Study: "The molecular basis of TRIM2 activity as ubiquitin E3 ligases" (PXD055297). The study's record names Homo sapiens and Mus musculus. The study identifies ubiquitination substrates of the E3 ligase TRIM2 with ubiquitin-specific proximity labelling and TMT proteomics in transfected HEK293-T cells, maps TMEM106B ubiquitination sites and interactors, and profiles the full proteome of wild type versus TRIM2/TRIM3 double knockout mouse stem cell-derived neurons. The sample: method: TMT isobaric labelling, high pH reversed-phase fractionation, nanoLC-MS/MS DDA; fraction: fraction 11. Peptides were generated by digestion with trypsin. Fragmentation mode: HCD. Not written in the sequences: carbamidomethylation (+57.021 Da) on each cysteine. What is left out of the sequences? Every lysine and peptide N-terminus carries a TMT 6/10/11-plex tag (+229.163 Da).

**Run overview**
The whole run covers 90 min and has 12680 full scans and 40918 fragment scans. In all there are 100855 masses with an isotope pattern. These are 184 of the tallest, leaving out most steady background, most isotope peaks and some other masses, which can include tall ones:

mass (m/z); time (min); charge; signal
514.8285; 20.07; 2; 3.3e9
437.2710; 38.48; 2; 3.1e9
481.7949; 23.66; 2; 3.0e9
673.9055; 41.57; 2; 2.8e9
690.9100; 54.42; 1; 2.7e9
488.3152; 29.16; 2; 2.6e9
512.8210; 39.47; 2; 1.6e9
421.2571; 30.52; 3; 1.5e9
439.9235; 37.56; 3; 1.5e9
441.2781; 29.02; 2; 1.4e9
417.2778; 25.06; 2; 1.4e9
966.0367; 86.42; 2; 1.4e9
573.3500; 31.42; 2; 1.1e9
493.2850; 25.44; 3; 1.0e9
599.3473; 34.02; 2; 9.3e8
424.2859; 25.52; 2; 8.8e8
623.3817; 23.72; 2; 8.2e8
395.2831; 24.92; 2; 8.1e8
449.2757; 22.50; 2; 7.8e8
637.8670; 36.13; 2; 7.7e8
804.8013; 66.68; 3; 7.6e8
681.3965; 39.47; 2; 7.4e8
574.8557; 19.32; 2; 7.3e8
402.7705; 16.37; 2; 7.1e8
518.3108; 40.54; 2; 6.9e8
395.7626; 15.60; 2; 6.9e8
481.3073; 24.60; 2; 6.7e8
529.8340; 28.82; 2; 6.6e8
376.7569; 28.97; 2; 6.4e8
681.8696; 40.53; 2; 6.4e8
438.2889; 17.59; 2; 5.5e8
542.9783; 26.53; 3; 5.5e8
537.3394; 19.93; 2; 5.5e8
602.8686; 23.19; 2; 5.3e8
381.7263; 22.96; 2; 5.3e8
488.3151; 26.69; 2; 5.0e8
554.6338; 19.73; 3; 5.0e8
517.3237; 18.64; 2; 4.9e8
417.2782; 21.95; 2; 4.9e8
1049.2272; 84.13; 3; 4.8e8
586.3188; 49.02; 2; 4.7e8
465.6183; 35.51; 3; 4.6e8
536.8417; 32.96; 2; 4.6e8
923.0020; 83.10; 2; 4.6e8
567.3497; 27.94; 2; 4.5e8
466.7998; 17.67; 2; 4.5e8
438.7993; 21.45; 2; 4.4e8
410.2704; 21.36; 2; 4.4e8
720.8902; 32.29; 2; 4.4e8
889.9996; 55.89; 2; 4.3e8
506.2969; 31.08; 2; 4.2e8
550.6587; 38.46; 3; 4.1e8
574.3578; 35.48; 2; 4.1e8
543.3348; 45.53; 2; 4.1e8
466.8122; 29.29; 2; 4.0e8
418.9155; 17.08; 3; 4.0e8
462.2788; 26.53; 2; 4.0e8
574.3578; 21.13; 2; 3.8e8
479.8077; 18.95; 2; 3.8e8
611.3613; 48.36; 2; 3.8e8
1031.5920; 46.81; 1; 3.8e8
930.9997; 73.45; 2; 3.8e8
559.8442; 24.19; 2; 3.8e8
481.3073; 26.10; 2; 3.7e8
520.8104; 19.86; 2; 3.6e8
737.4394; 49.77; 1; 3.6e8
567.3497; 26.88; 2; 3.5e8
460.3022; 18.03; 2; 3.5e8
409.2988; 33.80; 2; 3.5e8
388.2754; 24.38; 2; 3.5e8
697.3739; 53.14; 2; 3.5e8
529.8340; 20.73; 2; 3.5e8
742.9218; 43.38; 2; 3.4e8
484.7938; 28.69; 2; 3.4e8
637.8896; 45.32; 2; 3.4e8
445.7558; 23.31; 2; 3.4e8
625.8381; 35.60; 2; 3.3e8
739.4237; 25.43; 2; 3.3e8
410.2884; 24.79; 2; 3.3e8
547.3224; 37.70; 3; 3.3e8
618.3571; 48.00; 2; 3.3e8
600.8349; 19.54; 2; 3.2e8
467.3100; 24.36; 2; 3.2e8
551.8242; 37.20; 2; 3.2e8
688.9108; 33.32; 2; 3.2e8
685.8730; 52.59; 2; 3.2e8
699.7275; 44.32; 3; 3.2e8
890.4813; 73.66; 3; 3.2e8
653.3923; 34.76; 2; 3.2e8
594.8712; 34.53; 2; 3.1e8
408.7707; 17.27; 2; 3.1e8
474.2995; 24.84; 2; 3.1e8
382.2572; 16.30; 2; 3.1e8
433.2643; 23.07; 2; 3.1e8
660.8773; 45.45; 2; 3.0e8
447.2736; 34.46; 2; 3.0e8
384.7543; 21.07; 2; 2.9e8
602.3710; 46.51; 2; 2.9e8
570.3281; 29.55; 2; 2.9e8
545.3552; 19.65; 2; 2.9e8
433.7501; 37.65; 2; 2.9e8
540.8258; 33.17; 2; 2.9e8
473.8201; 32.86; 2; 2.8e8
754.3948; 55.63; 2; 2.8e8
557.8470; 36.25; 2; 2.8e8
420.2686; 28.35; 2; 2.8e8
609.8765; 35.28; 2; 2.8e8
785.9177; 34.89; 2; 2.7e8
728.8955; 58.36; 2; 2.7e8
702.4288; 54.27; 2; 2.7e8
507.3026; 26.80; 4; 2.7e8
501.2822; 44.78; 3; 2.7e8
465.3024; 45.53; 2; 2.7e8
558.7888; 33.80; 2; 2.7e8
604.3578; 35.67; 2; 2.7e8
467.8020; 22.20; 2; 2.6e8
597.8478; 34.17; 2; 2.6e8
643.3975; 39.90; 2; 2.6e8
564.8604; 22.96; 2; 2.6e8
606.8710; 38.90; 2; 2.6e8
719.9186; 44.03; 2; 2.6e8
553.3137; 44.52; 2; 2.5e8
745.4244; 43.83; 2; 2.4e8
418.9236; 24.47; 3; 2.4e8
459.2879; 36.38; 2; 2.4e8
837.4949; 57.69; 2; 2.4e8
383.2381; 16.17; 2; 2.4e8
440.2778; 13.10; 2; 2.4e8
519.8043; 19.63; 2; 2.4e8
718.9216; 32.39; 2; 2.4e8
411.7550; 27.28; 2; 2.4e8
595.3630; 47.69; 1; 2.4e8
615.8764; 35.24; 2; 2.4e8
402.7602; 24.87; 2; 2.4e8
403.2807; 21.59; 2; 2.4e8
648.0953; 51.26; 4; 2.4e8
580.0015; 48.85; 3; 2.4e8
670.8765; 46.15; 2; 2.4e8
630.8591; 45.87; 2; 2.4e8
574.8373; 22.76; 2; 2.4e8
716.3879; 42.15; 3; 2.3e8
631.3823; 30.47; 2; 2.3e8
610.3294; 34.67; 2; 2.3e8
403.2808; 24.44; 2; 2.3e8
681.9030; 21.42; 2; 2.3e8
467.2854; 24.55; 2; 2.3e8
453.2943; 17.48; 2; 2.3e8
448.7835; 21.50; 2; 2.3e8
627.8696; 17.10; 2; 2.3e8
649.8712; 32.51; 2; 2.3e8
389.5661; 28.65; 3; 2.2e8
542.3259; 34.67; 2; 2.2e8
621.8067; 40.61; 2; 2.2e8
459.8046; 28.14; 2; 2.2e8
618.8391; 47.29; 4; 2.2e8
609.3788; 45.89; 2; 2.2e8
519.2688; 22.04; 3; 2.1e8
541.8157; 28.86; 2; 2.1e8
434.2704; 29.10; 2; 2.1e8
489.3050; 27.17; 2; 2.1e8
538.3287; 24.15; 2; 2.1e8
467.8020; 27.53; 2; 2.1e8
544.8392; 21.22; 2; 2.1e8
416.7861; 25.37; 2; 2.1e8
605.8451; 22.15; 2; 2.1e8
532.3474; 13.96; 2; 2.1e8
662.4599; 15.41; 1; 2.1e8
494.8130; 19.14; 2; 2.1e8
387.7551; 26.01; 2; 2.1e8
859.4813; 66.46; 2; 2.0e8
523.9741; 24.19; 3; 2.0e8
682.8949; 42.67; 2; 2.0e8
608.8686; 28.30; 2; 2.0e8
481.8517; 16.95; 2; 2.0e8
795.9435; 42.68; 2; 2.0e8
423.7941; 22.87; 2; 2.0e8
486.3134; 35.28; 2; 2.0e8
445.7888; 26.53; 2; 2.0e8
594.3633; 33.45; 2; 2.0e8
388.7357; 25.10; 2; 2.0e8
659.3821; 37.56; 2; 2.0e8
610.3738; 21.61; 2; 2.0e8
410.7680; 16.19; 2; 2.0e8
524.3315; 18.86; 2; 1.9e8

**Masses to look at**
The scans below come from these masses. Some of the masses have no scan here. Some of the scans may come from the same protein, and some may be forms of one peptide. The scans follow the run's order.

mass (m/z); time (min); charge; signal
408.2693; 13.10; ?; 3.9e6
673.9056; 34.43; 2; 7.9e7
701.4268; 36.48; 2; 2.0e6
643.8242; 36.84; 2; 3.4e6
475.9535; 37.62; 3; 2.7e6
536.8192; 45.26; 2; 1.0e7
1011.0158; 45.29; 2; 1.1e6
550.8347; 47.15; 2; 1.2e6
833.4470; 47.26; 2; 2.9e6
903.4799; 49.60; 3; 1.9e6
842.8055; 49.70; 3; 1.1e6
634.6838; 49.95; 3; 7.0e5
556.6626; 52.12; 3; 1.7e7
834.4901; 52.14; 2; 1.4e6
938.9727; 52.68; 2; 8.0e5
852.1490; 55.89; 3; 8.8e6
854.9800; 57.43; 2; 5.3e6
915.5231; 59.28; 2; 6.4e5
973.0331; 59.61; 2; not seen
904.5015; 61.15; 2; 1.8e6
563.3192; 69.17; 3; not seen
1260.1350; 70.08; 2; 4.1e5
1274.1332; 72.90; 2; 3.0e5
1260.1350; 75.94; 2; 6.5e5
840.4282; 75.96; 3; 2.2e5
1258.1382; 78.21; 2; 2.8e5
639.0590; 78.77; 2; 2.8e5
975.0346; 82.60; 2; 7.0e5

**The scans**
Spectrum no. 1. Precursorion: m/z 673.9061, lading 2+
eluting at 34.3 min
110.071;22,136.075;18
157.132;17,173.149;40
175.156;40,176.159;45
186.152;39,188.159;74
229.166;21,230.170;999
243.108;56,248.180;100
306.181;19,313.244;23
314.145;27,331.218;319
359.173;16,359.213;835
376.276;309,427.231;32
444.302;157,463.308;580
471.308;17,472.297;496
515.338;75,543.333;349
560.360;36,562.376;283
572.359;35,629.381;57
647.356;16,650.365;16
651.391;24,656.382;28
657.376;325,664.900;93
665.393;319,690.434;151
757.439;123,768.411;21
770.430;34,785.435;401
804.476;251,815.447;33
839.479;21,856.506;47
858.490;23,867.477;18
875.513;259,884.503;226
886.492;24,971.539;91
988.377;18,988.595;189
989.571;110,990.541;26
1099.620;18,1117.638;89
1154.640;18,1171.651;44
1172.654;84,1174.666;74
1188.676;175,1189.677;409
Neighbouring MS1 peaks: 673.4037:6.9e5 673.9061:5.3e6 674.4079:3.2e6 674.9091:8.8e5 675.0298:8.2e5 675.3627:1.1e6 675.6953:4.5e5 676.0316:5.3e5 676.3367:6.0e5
Matched peaks: y1 = 376.276, y2 = 463.308, y3 = 562.376, y4 = 690.434, y5 = 804.476, y6 = 875.513, y7 = 988.595, b1 = 359.213, b2 = 472.297, b3 = 543.333, b4 = 657.376, b5 = 785.435, b6 = 884.503, b7 = 971.539, y6-NH3 = 858.490, b5-NH3 = 768.411, b6-NH3 = 867.477, a1 = 331.218, a2 = 444.302, a3 = 515.338, a4 = 629.381, a5 = 757.439, a6 = 856.506, p-H2O^2 = 664.900, p-NH3^2 = 665.393, int. NQ = 243.108, int. ANQ = 314.145, int. LANQ = 427.231, cleaved tag = 230.170
Candidate: ELANQVSK (99%)
From: Nucleolar RNA helicase 2 (Ddx21, Q9JIK5)

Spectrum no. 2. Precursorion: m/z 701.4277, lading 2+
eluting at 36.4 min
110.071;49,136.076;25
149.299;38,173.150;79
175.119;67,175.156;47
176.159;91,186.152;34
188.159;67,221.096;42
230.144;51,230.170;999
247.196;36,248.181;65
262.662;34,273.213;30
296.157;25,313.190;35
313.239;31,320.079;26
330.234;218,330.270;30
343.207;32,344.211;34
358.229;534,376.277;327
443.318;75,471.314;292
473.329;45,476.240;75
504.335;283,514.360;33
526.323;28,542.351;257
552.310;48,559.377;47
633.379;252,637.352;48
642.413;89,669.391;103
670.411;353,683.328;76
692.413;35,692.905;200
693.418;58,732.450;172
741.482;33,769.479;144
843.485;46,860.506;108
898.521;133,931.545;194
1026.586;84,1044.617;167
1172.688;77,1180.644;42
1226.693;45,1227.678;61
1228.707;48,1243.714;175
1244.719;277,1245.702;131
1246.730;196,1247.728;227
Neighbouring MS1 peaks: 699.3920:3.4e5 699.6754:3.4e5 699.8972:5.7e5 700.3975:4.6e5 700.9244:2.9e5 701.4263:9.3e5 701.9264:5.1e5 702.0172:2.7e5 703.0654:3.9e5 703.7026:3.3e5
Matched peaks: y1 = 376.277, y2 = 504.335, y3 = 633.379, y4 = 732.450, y5 = 860.506, y6 = 931.545, b1 = 358.229, b2 = 471.314, b3 = 542.351, b4 = 670.411, b5 = 769.479, b6 = 898.521, b7 = 1026.586, y5-NH3 = 843.485, a1 = 330.234, a2 = 443.318, a3 = 514.360, a4 = 642.413, a5 = 741.482, int. LAQ = 313.190, cleaved tag = 230.170
Candidate: QLAQVEQK (99%)
From: Nucleolar RNA helicase 2 (Ddx21, Q9JIK5)

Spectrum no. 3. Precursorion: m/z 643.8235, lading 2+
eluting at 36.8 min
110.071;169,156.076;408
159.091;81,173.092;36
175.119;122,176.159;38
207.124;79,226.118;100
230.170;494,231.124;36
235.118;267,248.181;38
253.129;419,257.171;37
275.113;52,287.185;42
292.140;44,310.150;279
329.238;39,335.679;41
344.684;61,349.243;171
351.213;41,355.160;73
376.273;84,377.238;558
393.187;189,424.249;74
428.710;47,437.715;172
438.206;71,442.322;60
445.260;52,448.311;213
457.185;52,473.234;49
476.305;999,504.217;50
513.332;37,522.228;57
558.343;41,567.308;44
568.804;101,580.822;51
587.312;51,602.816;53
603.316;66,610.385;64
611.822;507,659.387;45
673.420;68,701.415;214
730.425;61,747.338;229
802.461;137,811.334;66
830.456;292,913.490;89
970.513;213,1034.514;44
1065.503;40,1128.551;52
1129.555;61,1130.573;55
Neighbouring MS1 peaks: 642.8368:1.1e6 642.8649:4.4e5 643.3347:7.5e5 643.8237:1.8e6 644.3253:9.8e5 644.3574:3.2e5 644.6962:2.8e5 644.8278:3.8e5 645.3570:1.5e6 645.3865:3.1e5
Matched peaks: y1 = 156.076, y2 = 253.129, y3 = 310.150, y4 = 457.185, y7 = 811.334, b1 = 377.238, b2 = 476.305, b4 = 701.415, b5 = 830.456, b7 = 1034.514, y2-H2O = 235.118, y3-H2O = 292.140, y4-CH4SO = 393.187, y5-CH4SO = 522.228, y7-CH4SO = 747.338, b6-CH4SO = 913.490, b7-CH4SO = 970.513, a1 = 349.243, a2 = 448.311, a4 = 673.420, a5 = 802.461, p-CH4SO^2 = 611.822, int. PQ = 226.118, int. PQE = 355.160, immonium H = 110.071, cleaved tag = 230.170
Candidate: FVPQEM[Oxidation]GPH (99%)
From: Filamin-C (Flnc, Q8VHX6)

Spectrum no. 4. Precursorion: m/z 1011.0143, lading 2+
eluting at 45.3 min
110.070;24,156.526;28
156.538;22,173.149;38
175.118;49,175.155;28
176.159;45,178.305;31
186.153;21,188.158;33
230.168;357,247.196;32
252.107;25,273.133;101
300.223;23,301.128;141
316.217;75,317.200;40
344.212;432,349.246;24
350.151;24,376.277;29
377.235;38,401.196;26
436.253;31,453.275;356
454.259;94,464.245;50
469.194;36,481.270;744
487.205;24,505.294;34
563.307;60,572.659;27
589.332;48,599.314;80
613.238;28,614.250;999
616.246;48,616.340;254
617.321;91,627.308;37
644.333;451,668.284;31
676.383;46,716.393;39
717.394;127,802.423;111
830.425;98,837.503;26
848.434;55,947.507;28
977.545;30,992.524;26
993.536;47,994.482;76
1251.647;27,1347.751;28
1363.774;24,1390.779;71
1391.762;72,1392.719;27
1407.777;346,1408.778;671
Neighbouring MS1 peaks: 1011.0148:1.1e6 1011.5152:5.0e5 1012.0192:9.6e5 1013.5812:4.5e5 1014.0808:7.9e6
Matched peaks: no assignments
Candidate: unknown

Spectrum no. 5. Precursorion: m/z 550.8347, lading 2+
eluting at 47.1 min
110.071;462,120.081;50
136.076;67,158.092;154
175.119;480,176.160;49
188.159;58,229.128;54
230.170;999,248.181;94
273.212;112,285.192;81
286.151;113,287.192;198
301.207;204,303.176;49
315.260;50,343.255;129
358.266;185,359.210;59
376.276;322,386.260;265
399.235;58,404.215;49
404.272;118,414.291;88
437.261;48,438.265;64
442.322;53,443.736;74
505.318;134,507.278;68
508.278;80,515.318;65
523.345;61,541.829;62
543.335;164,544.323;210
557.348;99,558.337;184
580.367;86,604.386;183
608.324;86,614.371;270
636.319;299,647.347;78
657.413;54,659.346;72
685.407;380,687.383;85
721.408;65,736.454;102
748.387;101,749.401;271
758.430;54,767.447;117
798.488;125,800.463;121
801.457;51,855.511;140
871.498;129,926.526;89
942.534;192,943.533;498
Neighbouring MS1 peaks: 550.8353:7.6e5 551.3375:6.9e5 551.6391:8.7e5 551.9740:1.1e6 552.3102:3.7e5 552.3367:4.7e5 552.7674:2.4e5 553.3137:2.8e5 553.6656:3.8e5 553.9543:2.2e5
Matched peaks: y1 = 175.119, y3 = 303.176, y6 = 558.337, y7 = 687.383, y8 = 800.463, b1 = 301.207, b2 = 414.291, b3 = 543.335, b4 = 614.371, b5 = 685.407, b6 = 798.488, b7 = 855.511, y1-NH3 = 158.092, y2-NH3 = 229.128, y3-NH3 = 286.151, y4-NH3 = 399.235, a1 = 273.212, a5 = 657.413, p-H2O^2 = 541.829, cleaved tag = 230.170
Candidate: AIEAALGAR (99%)
From: Intraflagellar transport protein 172 homolog (Ift172, Q6VH22)

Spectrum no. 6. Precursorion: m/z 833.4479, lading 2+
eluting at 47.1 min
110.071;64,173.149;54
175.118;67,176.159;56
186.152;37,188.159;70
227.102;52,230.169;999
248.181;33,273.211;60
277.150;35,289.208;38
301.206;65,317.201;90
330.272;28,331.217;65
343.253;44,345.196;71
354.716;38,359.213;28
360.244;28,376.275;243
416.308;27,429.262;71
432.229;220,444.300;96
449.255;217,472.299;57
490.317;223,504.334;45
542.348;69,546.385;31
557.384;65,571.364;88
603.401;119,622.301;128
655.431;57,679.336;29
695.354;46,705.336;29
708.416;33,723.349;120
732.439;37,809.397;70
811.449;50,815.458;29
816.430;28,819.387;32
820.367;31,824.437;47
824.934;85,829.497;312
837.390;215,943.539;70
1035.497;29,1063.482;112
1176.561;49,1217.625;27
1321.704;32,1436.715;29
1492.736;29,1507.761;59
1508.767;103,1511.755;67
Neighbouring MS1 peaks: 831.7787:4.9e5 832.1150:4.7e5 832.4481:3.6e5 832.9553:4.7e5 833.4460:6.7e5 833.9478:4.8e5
Matched peaks: y1 = 376.275, y2 = 490.317, y3 = 603.401, y4 = 732.439, y5 = 829.497, y6 = 943.539, b1 = 317.201, b2 = 432.229, b3 = 622.301, b4 = 723.349, b5 = 837.390, b7 = 1063.482, b8 = 1176.561, y8-NH3 = 1217.625, b4-H2O = 705.336, b5-H2O = 819.387, b5-NH3 = 820.367, a1 = 289.208, a4 = 695.354, a5 = 809.397, a7 = 1035.497, p-H2O^2 = 824.437, p-NH3^2 = 824.934, cleaved tag = 230.169
Candidate: SDW[Trp->Kynurenin]TNPEINK (90%)
From: ER membrane protein complex subunit 8 (Emc8, O70378)

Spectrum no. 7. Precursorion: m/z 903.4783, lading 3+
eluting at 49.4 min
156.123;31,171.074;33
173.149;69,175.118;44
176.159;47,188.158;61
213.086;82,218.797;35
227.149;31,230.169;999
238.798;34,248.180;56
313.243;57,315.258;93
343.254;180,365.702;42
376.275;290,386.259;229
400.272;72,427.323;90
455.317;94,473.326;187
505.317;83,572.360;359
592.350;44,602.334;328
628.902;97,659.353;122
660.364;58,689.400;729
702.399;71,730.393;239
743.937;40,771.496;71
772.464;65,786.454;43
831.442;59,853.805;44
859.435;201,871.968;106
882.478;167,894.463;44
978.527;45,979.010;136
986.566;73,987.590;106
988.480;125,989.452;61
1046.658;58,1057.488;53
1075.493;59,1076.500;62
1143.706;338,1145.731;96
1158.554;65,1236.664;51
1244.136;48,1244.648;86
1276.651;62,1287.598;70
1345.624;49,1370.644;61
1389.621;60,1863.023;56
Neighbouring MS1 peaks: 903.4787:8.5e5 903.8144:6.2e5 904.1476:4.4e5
Matched peaks: y1 = 376.275, y2 = 505.317, y3 = 592.350, y4 = 689.400, y5 = 1046.658, y6 = 1143.706, y6^2 = 572.360, y7^2 = 628.902, b1 = 343.254, b2 = 400.272, b4 = 602.334, b5 = 659.353, b6 = 730.393, b7 = 859.435, b8 = 988.480, b9-H2O = 1057.488, a1 = 315.258, a6 = 702.399, a7 = 831.442, int. PK-CO = 427.323, int. PK = 455.317, cleaved tag = 230.169
Candidate: LGSDGAEESM[Oxidation]ETLPKPSEK (99%)
From: Nucleolar RNA helicase 2 (Ddx21, Q9JIK5)

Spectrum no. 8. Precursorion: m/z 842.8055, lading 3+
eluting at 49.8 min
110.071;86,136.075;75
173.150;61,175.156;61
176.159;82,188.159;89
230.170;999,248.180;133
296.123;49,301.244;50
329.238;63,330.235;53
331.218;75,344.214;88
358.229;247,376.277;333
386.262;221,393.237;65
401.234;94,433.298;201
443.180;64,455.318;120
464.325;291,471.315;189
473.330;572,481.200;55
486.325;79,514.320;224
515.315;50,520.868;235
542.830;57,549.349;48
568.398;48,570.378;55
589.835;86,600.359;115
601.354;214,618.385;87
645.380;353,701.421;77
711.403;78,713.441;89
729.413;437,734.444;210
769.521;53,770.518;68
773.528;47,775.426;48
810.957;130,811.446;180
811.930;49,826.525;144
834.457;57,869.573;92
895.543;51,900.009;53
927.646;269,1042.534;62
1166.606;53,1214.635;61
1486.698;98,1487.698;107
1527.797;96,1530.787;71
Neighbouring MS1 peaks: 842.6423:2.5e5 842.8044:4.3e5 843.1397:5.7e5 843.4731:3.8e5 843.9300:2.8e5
Matched peaks: y1 = 376.277, y2 = 473.330, y4 = 927.646, y4^2 = 464.325, y5^2 = 520.868, b1 = 344.214, b2 = 401.234, b3 = 514.320, b4 = 601.354, b5 = 729.413, b8 = 1042.534, b12 = 1486.698, y2-H2O = 455.318, b5-H2O = 711.403, a3 = 486.325, a5 = 701.421, int. PSEE = 443.180, cleaved tag = 230.170, b12 13C = 1487.698
Candidate: NGLSQPSEEEADIPKPK (99%)
From: Nucleolar RNA helicase 2 (Ddx21, Q9JIK5)

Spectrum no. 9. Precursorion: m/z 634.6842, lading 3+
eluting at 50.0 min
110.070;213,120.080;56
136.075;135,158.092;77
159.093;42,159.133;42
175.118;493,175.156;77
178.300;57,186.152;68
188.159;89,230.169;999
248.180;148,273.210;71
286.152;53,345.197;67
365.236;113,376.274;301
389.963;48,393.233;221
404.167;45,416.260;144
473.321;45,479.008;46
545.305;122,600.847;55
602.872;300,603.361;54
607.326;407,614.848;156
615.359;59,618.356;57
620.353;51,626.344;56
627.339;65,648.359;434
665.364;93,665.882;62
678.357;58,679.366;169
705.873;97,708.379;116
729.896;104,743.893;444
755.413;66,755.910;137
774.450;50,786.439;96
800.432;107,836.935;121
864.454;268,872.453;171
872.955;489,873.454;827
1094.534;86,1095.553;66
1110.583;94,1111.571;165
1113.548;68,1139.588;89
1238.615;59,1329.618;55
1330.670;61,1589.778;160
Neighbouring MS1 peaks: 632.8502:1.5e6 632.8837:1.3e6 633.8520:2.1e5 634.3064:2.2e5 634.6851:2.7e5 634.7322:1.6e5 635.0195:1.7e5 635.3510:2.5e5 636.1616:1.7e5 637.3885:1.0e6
Matched peaks: y1 = 175.118, y3 = 416.260, y4 = 545.305, y8^2 = 648.359, y9^2 = 705.873, y10^2 = 755.413, b1 = 393.233, b3 = 607.326, b4 = 708.379, b6^2 = 614.848, b7^2 = 679.366, b8^2 = 743.893, b9^2 = 800.432, b10^2 = 864.454, y1-NH3 = 158.092, y2-NH3 = 286.152, a1 = 365.236, immonium Y = 136.075, cleaved tag = 230.169
Candidate: YVDTYKEELQR (99%)
From: Torsin-3A (Tor3a, Q9ER38)

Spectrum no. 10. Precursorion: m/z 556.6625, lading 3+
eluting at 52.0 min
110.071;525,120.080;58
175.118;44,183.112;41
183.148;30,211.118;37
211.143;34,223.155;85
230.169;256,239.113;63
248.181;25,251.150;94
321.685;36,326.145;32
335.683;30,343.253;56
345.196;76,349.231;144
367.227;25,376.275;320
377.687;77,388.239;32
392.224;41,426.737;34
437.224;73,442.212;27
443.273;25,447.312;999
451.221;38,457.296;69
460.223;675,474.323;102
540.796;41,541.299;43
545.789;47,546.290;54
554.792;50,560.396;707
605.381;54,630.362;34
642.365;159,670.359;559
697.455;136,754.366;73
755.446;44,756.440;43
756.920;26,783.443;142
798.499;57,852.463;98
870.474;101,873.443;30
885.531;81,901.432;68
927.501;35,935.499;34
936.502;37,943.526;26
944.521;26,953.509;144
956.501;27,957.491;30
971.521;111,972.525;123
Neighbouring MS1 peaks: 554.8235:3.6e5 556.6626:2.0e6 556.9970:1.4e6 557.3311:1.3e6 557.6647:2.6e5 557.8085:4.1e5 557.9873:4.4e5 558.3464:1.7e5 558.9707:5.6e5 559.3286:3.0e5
Matched peaks: y1 = 376.275, y2 = 447.312, y3 = 560.396, y4 = 697.455, y4^2 = 349.231, y5 = 798.499, y6 = 885.531, y6^2 = 443.273, b1 = 345.196, b2 = 460.223, b4 = 670.359, b5 = 783.443, b6 = 870.474, b7 = 971.521, b8^2 = 554.792, b2-H2O = 442.212, b6-H2O = 852.463, b7-H2O = 953.509, b8-H2O^2 = 545.789, a4 = 642.365, a5 = 755.446, a7 = 943.526, int. PI-CO = 183.148, int. TH-CO = 211.118, int. PI = 211.143, int. HL-CO = 223.155, int. TH = 239.113, int. HL = 251.150, int. STH = 326.145, immonium H = 110.071, cleaved tag = 230.169, b8-H2O^2 13C = 546.290, b7 13C = 972.525
Candidate: DDPIISTHLAK (99%)
From: 26S proteasome non-ATPase regulatory subunit 11 (Psmd11, Q8BG32)

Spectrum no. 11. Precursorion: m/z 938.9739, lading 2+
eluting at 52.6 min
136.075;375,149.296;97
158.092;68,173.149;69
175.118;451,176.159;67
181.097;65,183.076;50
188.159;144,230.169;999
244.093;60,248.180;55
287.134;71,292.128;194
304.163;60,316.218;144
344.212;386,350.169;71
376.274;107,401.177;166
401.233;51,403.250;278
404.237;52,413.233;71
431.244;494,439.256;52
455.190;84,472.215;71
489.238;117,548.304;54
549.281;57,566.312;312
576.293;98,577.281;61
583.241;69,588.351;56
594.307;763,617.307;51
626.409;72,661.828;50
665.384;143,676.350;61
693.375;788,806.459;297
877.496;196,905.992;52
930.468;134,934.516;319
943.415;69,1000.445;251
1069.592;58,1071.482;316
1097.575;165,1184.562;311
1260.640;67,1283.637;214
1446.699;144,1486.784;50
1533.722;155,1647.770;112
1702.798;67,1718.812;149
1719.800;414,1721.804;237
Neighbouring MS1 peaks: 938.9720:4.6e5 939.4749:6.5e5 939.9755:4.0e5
Matched peaks: y1 = 175.118, y2 = 304.163, y4 = 489.238, y7 = 943.415, y7^2 = 472.215, y8 = 1000.445, y9 = 1071.482, y10 = 1184.562, y11 = 1283.637, y12 = 1446.699, y13 = 1533.722, b1 = 344.212, b2 = 431.244, b3 = 594.307, b4 = 693.375, b5 = 806.459, b6 = 877.496, b7 = 934.516, b8 = 1097.575, b9 = 1260.640, y1-NH3 = 158.092, y2-NH3 = 287.134, y3-NH3 = 401.177, b2-H2O = 413.233, b3-H2O = 576.293, b3-NH3 = 577.281, b4-NH3 = 676.350, a1 = 316.218, a2 = 403.250, a3 = 566.312, a4 = 665.384, a8 = 1069.592, int. NE = 244.093, int. YQ = 292.128, int. SYV = 350.169, int. YYQ = 455.190, immonium Y = 136.075, cleaved tag = 230.169
Candidate: NSYVIAGYYQANER (99%)
From: ER membrane protein complex subunit 8 (Emc8, O70378)

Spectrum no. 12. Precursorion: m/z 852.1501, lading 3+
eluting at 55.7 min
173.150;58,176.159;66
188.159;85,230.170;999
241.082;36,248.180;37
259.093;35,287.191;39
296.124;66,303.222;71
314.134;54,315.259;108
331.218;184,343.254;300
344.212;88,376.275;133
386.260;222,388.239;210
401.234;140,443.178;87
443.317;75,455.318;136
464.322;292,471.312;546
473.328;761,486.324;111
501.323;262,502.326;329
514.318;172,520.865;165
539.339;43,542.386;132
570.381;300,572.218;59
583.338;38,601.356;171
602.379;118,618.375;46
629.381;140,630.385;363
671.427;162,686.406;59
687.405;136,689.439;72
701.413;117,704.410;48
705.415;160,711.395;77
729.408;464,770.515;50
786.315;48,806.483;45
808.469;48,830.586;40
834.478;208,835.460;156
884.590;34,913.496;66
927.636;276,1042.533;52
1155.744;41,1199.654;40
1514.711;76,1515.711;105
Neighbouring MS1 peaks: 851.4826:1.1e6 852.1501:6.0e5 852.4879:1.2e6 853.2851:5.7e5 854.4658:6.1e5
Matched peaks: y1 = 376.275, y2 = 473.328, y3 = 830.586, y4 = 927.636, y4^2 = 464.322, y5^2 = 520.865, y6 = 1155.744, b1 = 344.212, b2 = 401.234, b3 = 514.318, b4 = 601.356, b5 = 729.408, b7 = 913.496, b8 = 1042.533, b12 = 1514.711, y2-H2O = 455.318, b4-H2O = 583.338, b5-H2O = 711.395, a3 = 486.324, a5 = 701.413, int. PSE-H2O = 296.124, int. PSE = 314.134, int. PSEE = 443.178, int. PSEEE = 572.218, cleaved tag = 230.170, b12 13C = 1515.711
Candidate: NGLSQPSEEEVDIPKPK (99%)
From: Nucleolar RNA helicase 2 (Ddx21, Q9JIK5)

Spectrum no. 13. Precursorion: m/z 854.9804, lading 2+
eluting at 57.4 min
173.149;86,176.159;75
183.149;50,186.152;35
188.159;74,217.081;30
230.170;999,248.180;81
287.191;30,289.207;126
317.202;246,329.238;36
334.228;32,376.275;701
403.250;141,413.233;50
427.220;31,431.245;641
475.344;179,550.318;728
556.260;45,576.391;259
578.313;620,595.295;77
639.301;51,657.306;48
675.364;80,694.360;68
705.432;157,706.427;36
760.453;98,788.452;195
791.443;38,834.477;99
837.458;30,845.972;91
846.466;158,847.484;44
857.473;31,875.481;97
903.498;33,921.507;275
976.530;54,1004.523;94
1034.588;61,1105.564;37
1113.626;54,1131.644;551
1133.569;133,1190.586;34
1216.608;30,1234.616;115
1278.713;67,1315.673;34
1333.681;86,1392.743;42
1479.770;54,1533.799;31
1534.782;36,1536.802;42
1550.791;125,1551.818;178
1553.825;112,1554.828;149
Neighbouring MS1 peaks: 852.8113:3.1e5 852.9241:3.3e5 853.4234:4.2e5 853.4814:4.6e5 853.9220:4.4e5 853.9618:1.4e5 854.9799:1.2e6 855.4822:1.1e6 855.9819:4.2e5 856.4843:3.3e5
Matched peaks: y1 = 376.275, y2 = 475.344, y3 = 576.391, y4 = 705.432, y5 = 834.477, y6 = 921.507, y7 = 1034.588, y8 = 1131.644, y9 = 1278.713, y10 = 1392.743, b1 = 317.202, b2 = 431.245, b3 = 578.313, b4 = 675.364, b5 = 788.452, b6 = 875.481, b7 = 1004.523, b8 = 1133.569, b9 = 1234.616, b10 = 1333.681, y6-H2O = 903.498, y8-H2O = 1113.626, b2-H2O = 413.233, b6-H2O = 857.473, b9-H2O = 1216.608, b10-H2O = 1315.673, a1 = 289.207, a2 = 403.250, a3 = 550.318, a5 = 760.453, a6 = 847.484, a7 = 976.530, a8 = 1105.564, p-H2O^2 = 845.972, p-NH3^2 = 846.466, int. SE = 217.081, int. PISE = 427.220, int. PISEE = 556.260, int. PISEET = 657.306, cleaved tag = 230.170
Candidate: SNFPISEETVK (99%)
From: Nucleolar RNA helicase 2 (Ddx21, Q9JIK5)

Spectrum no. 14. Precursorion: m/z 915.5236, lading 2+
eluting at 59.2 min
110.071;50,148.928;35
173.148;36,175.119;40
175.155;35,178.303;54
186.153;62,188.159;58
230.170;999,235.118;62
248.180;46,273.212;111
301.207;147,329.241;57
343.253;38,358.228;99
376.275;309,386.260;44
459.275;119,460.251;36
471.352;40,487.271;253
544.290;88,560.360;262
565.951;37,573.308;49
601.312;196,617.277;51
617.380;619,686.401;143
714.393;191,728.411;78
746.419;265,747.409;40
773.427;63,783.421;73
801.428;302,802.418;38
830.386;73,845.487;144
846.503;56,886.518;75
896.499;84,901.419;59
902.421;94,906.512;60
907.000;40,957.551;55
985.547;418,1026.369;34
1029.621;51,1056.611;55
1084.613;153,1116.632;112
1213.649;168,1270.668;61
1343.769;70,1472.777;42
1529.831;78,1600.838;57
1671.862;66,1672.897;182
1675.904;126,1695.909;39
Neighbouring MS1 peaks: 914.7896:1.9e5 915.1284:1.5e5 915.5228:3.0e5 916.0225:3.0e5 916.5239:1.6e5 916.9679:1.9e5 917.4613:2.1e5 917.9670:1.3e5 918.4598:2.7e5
Matched peaks: y1 = 376.275, y3 = 560.360, y4 = 617.380, y5 = 746.419, y6 = 845.487, y8 = 1029.621, y9 = 1116.632, y12 = 1343.769, y14 = 1529.831, b1 = 301.207, b2 = 358.228, b3 = 487.271, b4 = 544.290, b5 = 601.312, b6 = 714.393, b7 = 801.428, b9 = 985.547, b10 = 1084.613, b11 = 1213.649, b12 = 1270.668, y5-H2O = 728.411, b7-H2O = 783.421, b8-H2O = 896.499, a1 = 273.212, a3 = 459.275, a6 = 686.401, a7 = 773.427, a9 = 957.551, p-H2O^2 = 906.512, p-NH3^2 = 907.000, cleaved tag = 230.170
Candidate: AGEGGLSLAVEGPSK (99%)
From: Filamin-C (Flnc, Q8VHX6)

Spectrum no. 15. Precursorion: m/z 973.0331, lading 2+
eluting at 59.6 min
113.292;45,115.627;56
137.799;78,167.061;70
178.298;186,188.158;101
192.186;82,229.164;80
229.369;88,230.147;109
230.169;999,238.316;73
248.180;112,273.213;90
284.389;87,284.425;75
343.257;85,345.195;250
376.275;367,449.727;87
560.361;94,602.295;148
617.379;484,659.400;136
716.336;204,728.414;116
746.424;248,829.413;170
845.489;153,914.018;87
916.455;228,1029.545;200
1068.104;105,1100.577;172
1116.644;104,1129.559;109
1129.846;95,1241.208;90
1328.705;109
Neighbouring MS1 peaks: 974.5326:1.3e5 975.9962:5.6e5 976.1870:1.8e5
Compared with scan 14, the neutral mass is about 115.02 Da heavier. Shared peaks include that scan's y1, y3, y4, y5, y6 and y9. Shifted by that mass: scan 14's b3 to 602.295 (b4 here), b5 to 716.336 (b6 here), b6 to 829.413 (b7 here), b7 to 916.455 (b8 here), b9 to 1100.577 (b10 here).
Matched peaks: y1 = 376.275, y3 = 560.361, y4 = 617.379, y5 = 746.424, y6 = 845.489, y9 = 1116.644, b1 = 345.195, b4 = 602.295, b6 = 716.336, b7 = 829.413, b8 = 916.455, b9 = 1029.545, b10 = 1100.577, b12 = 1328.705, y5-H2O = 728.414, cleaved tag = 230.169
Candidate: DAGEGGLSLAVEGPSK (99%)
From: Filamin-C (Flnc, Q8VHX6)

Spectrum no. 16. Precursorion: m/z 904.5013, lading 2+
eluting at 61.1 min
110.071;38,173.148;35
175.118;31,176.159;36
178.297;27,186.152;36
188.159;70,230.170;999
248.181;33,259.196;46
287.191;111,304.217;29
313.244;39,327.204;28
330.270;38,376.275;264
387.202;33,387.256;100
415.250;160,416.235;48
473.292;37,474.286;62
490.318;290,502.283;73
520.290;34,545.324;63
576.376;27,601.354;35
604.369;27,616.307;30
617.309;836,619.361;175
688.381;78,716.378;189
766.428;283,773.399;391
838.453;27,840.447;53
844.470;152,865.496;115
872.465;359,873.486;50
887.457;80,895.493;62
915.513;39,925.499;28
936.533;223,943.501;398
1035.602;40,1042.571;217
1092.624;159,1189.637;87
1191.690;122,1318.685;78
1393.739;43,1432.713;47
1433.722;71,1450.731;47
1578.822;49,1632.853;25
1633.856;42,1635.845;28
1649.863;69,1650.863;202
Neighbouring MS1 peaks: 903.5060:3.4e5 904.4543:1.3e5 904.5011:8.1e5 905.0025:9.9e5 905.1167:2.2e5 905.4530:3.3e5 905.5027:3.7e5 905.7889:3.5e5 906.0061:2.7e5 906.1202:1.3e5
Matched peaks: y1 = 376.275, y2 = 490.318, y3 = 619.361, y4 = 766.428, y5 = 865.496, y6 = 936.533, y7 = 1035.602, y8 = 1092.624, y9 = 1191.690, y11 = 1393.739, b1 = 287.191, b2 = 415.250, b3 = 502.283, b4 = 617.309, b5 = 716.378, b6 = 773.399, b7 = 872.465, b8 = 943.501, b9 = 1042.571, b10 = 1189.637, b11 = 1318.685, b12 = 1432.713, y2-NH3 = 473.292, y3-H2O = 601.354, b8-H2O = 925.499, a1 = 259.196, a2 = 387.256, a3 = 474.286, a5 = 688.381, a7 = 844.470, a8 = 915.513, p-H2O^2 = 895.493, int. VGVA = 327.204, cleaved tag = 230.170, b12 13C = 1433.722
Candidate: GQSDVGVAVFENK (99%)
From: Kelch-like protein 9 (Klhl9, Q6ZPT1) (or a close relative)

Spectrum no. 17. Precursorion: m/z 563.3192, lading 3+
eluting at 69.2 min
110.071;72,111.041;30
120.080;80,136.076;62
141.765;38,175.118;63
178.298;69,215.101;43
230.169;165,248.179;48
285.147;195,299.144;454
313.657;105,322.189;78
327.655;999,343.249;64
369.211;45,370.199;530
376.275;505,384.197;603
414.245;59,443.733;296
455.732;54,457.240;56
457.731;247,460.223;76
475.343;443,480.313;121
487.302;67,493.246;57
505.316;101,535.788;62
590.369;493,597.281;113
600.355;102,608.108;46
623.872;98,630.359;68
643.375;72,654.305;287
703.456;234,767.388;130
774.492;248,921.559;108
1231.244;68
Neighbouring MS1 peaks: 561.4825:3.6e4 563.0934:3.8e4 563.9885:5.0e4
Matched peaks: y1 = 376.275, y2 = 475.343, y3 = 590.369, y4 = 703.456, y5 = 774.492, y6 = 921.559, b2 = 460.223, b3 = 597.281, b3^2 = 299.144, b4 = 654.305, b4^2 = 327.655, b5 = 767.388, b5^2 = 384.197, b6^2 = 457.731, b7^2 = 493.246, int. DV = 215.101, immonium H = 110.071, immonium F = 120.080, cleaved tag = 230.169
Candidate: DDHGLFALDVK (99%)
From: Protocadherin 17 (Pcdh17, Q5HZI5)

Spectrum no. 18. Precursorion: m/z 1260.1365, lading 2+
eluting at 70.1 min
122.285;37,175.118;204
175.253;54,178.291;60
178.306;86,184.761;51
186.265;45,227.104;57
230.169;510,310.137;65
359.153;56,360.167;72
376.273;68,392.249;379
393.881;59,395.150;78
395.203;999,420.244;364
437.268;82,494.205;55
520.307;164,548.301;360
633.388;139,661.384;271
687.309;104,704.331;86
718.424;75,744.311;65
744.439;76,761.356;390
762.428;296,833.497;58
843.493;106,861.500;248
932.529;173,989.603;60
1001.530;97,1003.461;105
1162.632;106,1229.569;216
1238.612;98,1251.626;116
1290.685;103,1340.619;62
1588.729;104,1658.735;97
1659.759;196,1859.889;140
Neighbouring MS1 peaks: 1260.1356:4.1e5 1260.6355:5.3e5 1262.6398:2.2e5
Matched peaks: y1 = 175.118, y3 = 395.203, y6 = 704.331, y7 = 761.356, y11 = 1229.569, y15 = 1658.735, b1 = 420.244, b2 = 548.301, b3 = 661.384, b4 = 762.428, b5 = 861.500, b6 = 932.529, b8 = 1162.632, b9 = 1290.685, y6-NH3 = 687.309, y12-NH3 = 1340.619, b5-H2O = 843.493, a1 = 392.249, a2 = 520.307, a3 = 633.388, p-NH3^2 = 1251.626, int. PE = 227.104, int. PPD = 310.137, int. TEQ = 359.153, cleaved tag = 230.169
Candidate: W[Trp->Kynurenin]QLTVATEQPELEGPPDGYR (90%)
From: Nucleolar RNA helicase 2 (Ddx21, Q9JIK5)

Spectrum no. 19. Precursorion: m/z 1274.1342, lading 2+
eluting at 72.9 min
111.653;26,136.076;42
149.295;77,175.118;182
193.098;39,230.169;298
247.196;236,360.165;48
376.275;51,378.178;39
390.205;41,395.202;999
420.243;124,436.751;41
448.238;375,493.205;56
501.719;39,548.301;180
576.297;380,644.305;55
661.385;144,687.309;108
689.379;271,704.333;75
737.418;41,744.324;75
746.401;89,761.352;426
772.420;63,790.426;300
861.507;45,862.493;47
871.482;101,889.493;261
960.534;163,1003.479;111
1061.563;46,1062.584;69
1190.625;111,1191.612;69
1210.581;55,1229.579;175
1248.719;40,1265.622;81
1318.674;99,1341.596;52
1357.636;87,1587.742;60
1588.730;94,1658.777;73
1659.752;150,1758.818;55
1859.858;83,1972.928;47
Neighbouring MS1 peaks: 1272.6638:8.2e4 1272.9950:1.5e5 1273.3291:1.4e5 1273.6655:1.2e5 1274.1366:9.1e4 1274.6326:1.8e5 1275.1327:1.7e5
Relative to scan 18, this peptide measures about 28.00 Da heavier. Shared peaks include scan 18's y1, y3, y6, y7 and y11. Shifted by that mass: that scan's b1 to 448.238, b2 to 576.297, b3 to 689.379, b4 to 790.426, b5 to 889.493.
Matched peaks: y1 = 175.118, y3 = 395.202, y6 = 704.333, y7 = 761.352, y9 = 1003.479, y11 = 1229.579, y12 = 1357.636, y15 = 1658.777, b1 = 448.238, b2 = 576.297, b3 = 689.379, b4 = 790.426, b5 = 889.493, b6 = 960.534, b8 = 1190.625, b9 = 1318.674, y3-NH3 = 378.178, y4-NH3 = 493.205, y6-NH3 = 687.309, y7-NH3 = 744.324, b4-H2O = 772.420, b5-H2O = 871.482, a1 = 420.243, a2 = 548.301, a3 = 661.385, p-NH3^2 = 1265.622, immonium Y = 136.076, cleaved tag = 230.169
Candidate: W[Dioxidation]QLTVATEQPELEGPPDGYR (90%)
From: Nucleolar RNA helicase 2 (Ddx21, Q9JIK5)

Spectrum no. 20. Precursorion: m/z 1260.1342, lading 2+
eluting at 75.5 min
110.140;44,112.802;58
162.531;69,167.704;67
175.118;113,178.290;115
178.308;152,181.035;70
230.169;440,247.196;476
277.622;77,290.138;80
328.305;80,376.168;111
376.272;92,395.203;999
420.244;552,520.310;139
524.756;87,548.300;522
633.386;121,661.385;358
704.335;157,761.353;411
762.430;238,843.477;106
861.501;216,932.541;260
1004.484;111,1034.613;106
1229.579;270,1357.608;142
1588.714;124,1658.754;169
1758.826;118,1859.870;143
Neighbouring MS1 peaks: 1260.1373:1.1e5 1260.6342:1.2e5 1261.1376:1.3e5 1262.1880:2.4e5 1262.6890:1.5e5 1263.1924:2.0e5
The same precursor as scan 18, but 5 min later. Shared peaks include scan 18's b5, b6, y1, y3, y6, y7, y11 and y15.
Matched peaks: y1 = 175.118, y3 = 395.203, y6 = 704.335, y7 = 761.353, y11 = 1229.579, y15 = 1658.754, b1 = 420.244, b2 = 548.300, b3 = 661.385, b4 = 762.430, b5 = 861.501, b6 = 932.541, a2 = 520.310, a3 = 633.386, cleaved tag = 230.169
Candidate: W[Trp->Kynurenin]QLTVATEQPELEGPPDGYR (90%)
From: Nucleolar RNA helicase 2 (Ddx21, Q9JIK5)

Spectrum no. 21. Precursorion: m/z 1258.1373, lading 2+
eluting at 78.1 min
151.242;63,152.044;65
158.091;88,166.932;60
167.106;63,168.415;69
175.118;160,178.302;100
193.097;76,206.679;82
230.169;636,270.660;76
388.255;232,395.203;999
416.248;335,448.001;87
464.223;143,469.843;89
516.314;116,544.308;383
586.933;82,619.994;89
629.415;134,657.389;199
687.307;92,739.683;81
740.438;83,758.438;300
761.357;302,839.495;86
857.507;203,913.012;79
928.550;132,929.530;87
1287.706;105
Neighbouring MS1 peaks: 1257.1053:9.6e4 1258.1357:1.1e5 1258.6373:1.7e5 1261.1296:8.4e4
Against scan 20, the neutral mass is about 3.99 Da lighter. Recurring here: that scan's y1, y3 and y7. Shifted by that mass: scan 20's b1 to 416.248, b2 to 544.308, b3 to 657.389, b4 to 758.438, b5 to 857.507.
Matched peaks: y1 = 175.118, y3 = 395.203, y7 = 761.357, b1 = 416.248, b2 = 544.308, b3 = 657.389, b4 = 758.438, b5 = 857.507, b6 = 928.550, y1-NH3 = 158.091, y6-NH3 = 687.307, b5-H2O = 839.495, a1 = 388.255, a2 = 516.314, cleaved tag = 230.169
Candidate: WQLTVATEQPELEGPPDGYR (90%)
From: Nucleolar RNA helicase 2 (Ddx21, Q9JIK5)

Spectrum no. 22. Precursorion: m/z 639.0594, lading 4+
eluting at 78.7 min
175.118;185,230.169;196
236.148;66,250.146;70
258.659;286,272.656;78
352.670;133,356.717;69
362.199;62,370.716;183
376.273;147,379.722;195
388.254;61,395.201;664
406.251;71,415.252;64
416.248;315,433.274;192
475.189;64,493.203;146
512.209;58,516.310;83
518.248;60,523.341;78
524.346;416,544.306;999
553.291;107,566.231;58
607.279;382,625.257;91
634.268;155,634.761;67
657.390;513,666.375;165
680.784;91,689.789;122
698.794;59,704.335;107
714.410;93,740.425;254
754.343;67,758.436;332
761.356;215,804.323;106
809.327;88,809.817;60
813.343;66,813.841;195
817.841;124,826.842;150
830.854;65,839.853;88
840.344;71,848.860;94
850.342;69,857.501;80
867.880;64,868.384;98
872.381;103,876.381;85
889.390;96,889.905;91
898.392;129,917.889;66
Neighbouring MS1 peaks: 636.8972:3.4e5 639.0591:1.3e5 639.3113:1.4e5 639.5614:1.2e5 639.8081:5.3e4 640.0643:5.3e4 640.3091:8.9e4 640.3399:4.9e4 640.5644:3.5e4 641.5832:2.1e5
Against scan 21, the neutral mass is about 37.95 Da heavier. Recurring here: scan 21's b1, b2, b3, b4, b5, y1, y3 and y7.
Matched peaks: y1 = 175.118, y3 = 395.201, y5 = 607.279, y6 = 704.335, y6^2 = 352.670, y7 = 761.356, y11^2 = 634.268, y14^2 = 813.343, y15^2 = 848.860, y16^2 = 898.392, b1 = 416.248, b2 = 544.306, b3 = 657.390, b4 = 758.436, b5 = 857.501, y4-NH3 = 493.203, y8-H2O = 872.381, y11-H2O^2 = 625.257, y12-NH3^2 = 689.789, y15-H2O^2 = 839.853, y15-NH3^2 = 840.344, y16-H2O^2 = 889.390, b4-H2O = 740.425, a1 = 388.254, a2 = 516.310, cleaved tag = 230.169
Candidate: WQLTVATEQPELEGPPDGYR + a calcium ion in place of two protons (+37.947 Da) (site open) (90%)
From: Nucleolar RNA helicase 2 (Ddx21, Q9JIK5)

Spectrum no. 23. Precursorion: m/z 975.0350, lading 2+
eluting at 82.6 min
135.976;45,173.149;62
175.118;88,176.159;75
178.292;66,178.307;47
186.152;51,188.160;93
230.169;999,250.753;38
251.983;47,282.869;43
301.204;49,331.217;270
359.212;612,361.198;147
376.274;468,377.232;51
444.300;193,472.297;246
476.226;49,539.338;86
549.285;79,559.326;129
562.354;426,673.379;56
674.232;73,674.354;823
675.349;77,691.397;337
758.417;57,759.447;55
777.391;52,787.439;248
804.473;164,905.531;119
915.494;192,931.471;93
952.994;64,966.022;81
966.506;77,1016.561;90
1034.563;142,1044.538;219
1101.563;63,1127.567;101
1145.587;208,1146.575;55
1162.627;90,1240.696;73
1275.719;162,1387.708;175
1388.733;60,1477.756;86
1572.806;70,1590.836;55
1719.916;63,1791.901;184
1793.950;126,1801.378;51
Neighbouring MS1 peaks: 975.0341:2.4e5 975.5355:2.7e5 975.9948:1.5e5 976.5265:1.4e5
Matched peaks: y1 = 376.274, y2 = 562.354, y3 = 691.397, y4 = 804.473, y5 = 905.531, y6 = 1034.563, y7 = 1162.627, y8 = 1275.719, y10 = 1477.756, y11 = 1590.836, b1 = 359.212, b2 = 472.297, b3 = 559.326, b4 = 674.354, b5 = 787.439, b6 = 915.494, b7 = 1044.538, b8 = 1145.587, b10 = 1387.708, y3-H2O = 673.379, y6-H2O = 1016.561, b8-H2O = 1127.567, a1 = 331.217, a2 = 444.300, a5 = 759.447, p-H2O^2 = 966.022, p-NH3^2 = 966.506, cleaved tag = 230.169
Candidate: EISDLQETIEWK (99%)
From: Isoform 4 of Leucine-rich repeat flightless-interacting protein 1 (LRRFIP1, Q32MZ4-4, Homo sapiens) (or a close relative)

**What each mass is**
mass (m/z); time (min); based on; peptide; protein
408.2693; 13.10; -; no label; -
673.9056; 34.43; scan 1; ELANQVSK; Ddx21
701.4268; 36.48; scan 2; QLAQVEQK; Ddx21
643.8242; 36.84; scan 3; FVPQEM[Oxidation]GPH; Flnc
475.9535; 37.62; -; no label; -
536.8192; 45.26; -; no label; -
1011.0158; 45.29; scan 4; no label; -
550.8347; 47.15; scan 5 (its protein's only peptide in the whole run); AIEAALGAR; Ift172 (rests on one peptide)
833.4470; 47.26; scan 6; SDW[Trp->Kynurenin]TNPEINK; Emc8
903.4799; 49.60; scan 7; LGSDGAEESM[Oxidation]ETLPKPSEK; Ddx21
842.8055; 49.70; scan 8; NGLSQPSEEEADIPKPK; Ddx21
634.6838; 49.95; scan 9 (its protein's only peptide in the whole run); YVDTYKEELQR; Tor3a (rests on one peptide)
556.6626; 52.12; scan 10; DDPIISTHLAK; Psmd11
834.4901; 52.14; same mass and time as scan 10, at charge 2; DDPIISTHLAK; Psmd11
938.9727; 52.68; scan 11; NSYVIAGYYQANER; Emc8
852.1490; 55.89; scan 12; NGLSQPSEEEVDIPKPK; Ddx21
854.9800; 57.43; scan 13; SNFPISEETVK; Ddx21
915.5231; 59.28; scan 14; AGEGGLSLAVEGPSK; Flnc
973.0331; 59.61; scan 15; DAGEGGLSLAVEGPSK; Flnc
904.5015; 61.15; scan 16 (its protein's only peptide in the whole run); GQSDVGVAVFENK; Klhl9 (or a close relative) (rests on one peptide)
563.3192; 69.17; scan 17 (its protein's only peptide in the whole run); DDHGLFALDVK; Pcdh17 (rests on one peptide)
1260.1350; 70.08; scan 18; W[Trp->Kynurenin]QLTVATEQPELEGPPDGYR; Ddx21
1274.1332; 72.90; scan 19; W[Dioxidation]QLTVATEQPELEGPPDGYR; Ddx21
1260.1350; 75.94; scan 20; W[Trp->Kynurenin]QLTVATEQPELEGPPDGYR; Ddx21
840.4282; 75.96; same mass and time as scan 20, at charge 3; W[Trp->Kynurenin]QLTVATEQPELEGPPDGYR; Ddx21
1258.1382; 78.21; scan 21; WQLTVATEQPELEGPPDGYR; Ddx21
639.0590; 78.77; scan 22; WQLTVATEQPELEGPPDGYR with a calcium ion in place of two protons (+37.947 Da) (unlocalised); Ddx21
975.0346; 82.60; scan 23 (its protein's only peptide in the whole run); EISDLQETIEWK; LRRFIP1 (or a close relative) (rests on one peptide)

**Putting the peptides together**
- Scans 1, 2, 7, 8, 12, 13, 18, 19, 20, 21 and 22: 7 peptides of Nucleolar RNA helicase 2 (Ddx21, Q9JIK5). These scans cover residues 11-29, 149-165, 186-202, 261-271, 343-350, 620-627 and 775-794 of its 851 residues.
- Scans 3, 14 and 15: 3 peptides of Filamin-C (Flnc, Q8VHX6). These scans cover residues 1887-1902 and 2279-2287 of its 2726 residues.
- Scans 6 and 11: 2 peptides of ER membrane protein complex subunit 8 (Emc8, O70378). These scans cover residues 82-95 and 192-201 of its 207 residues.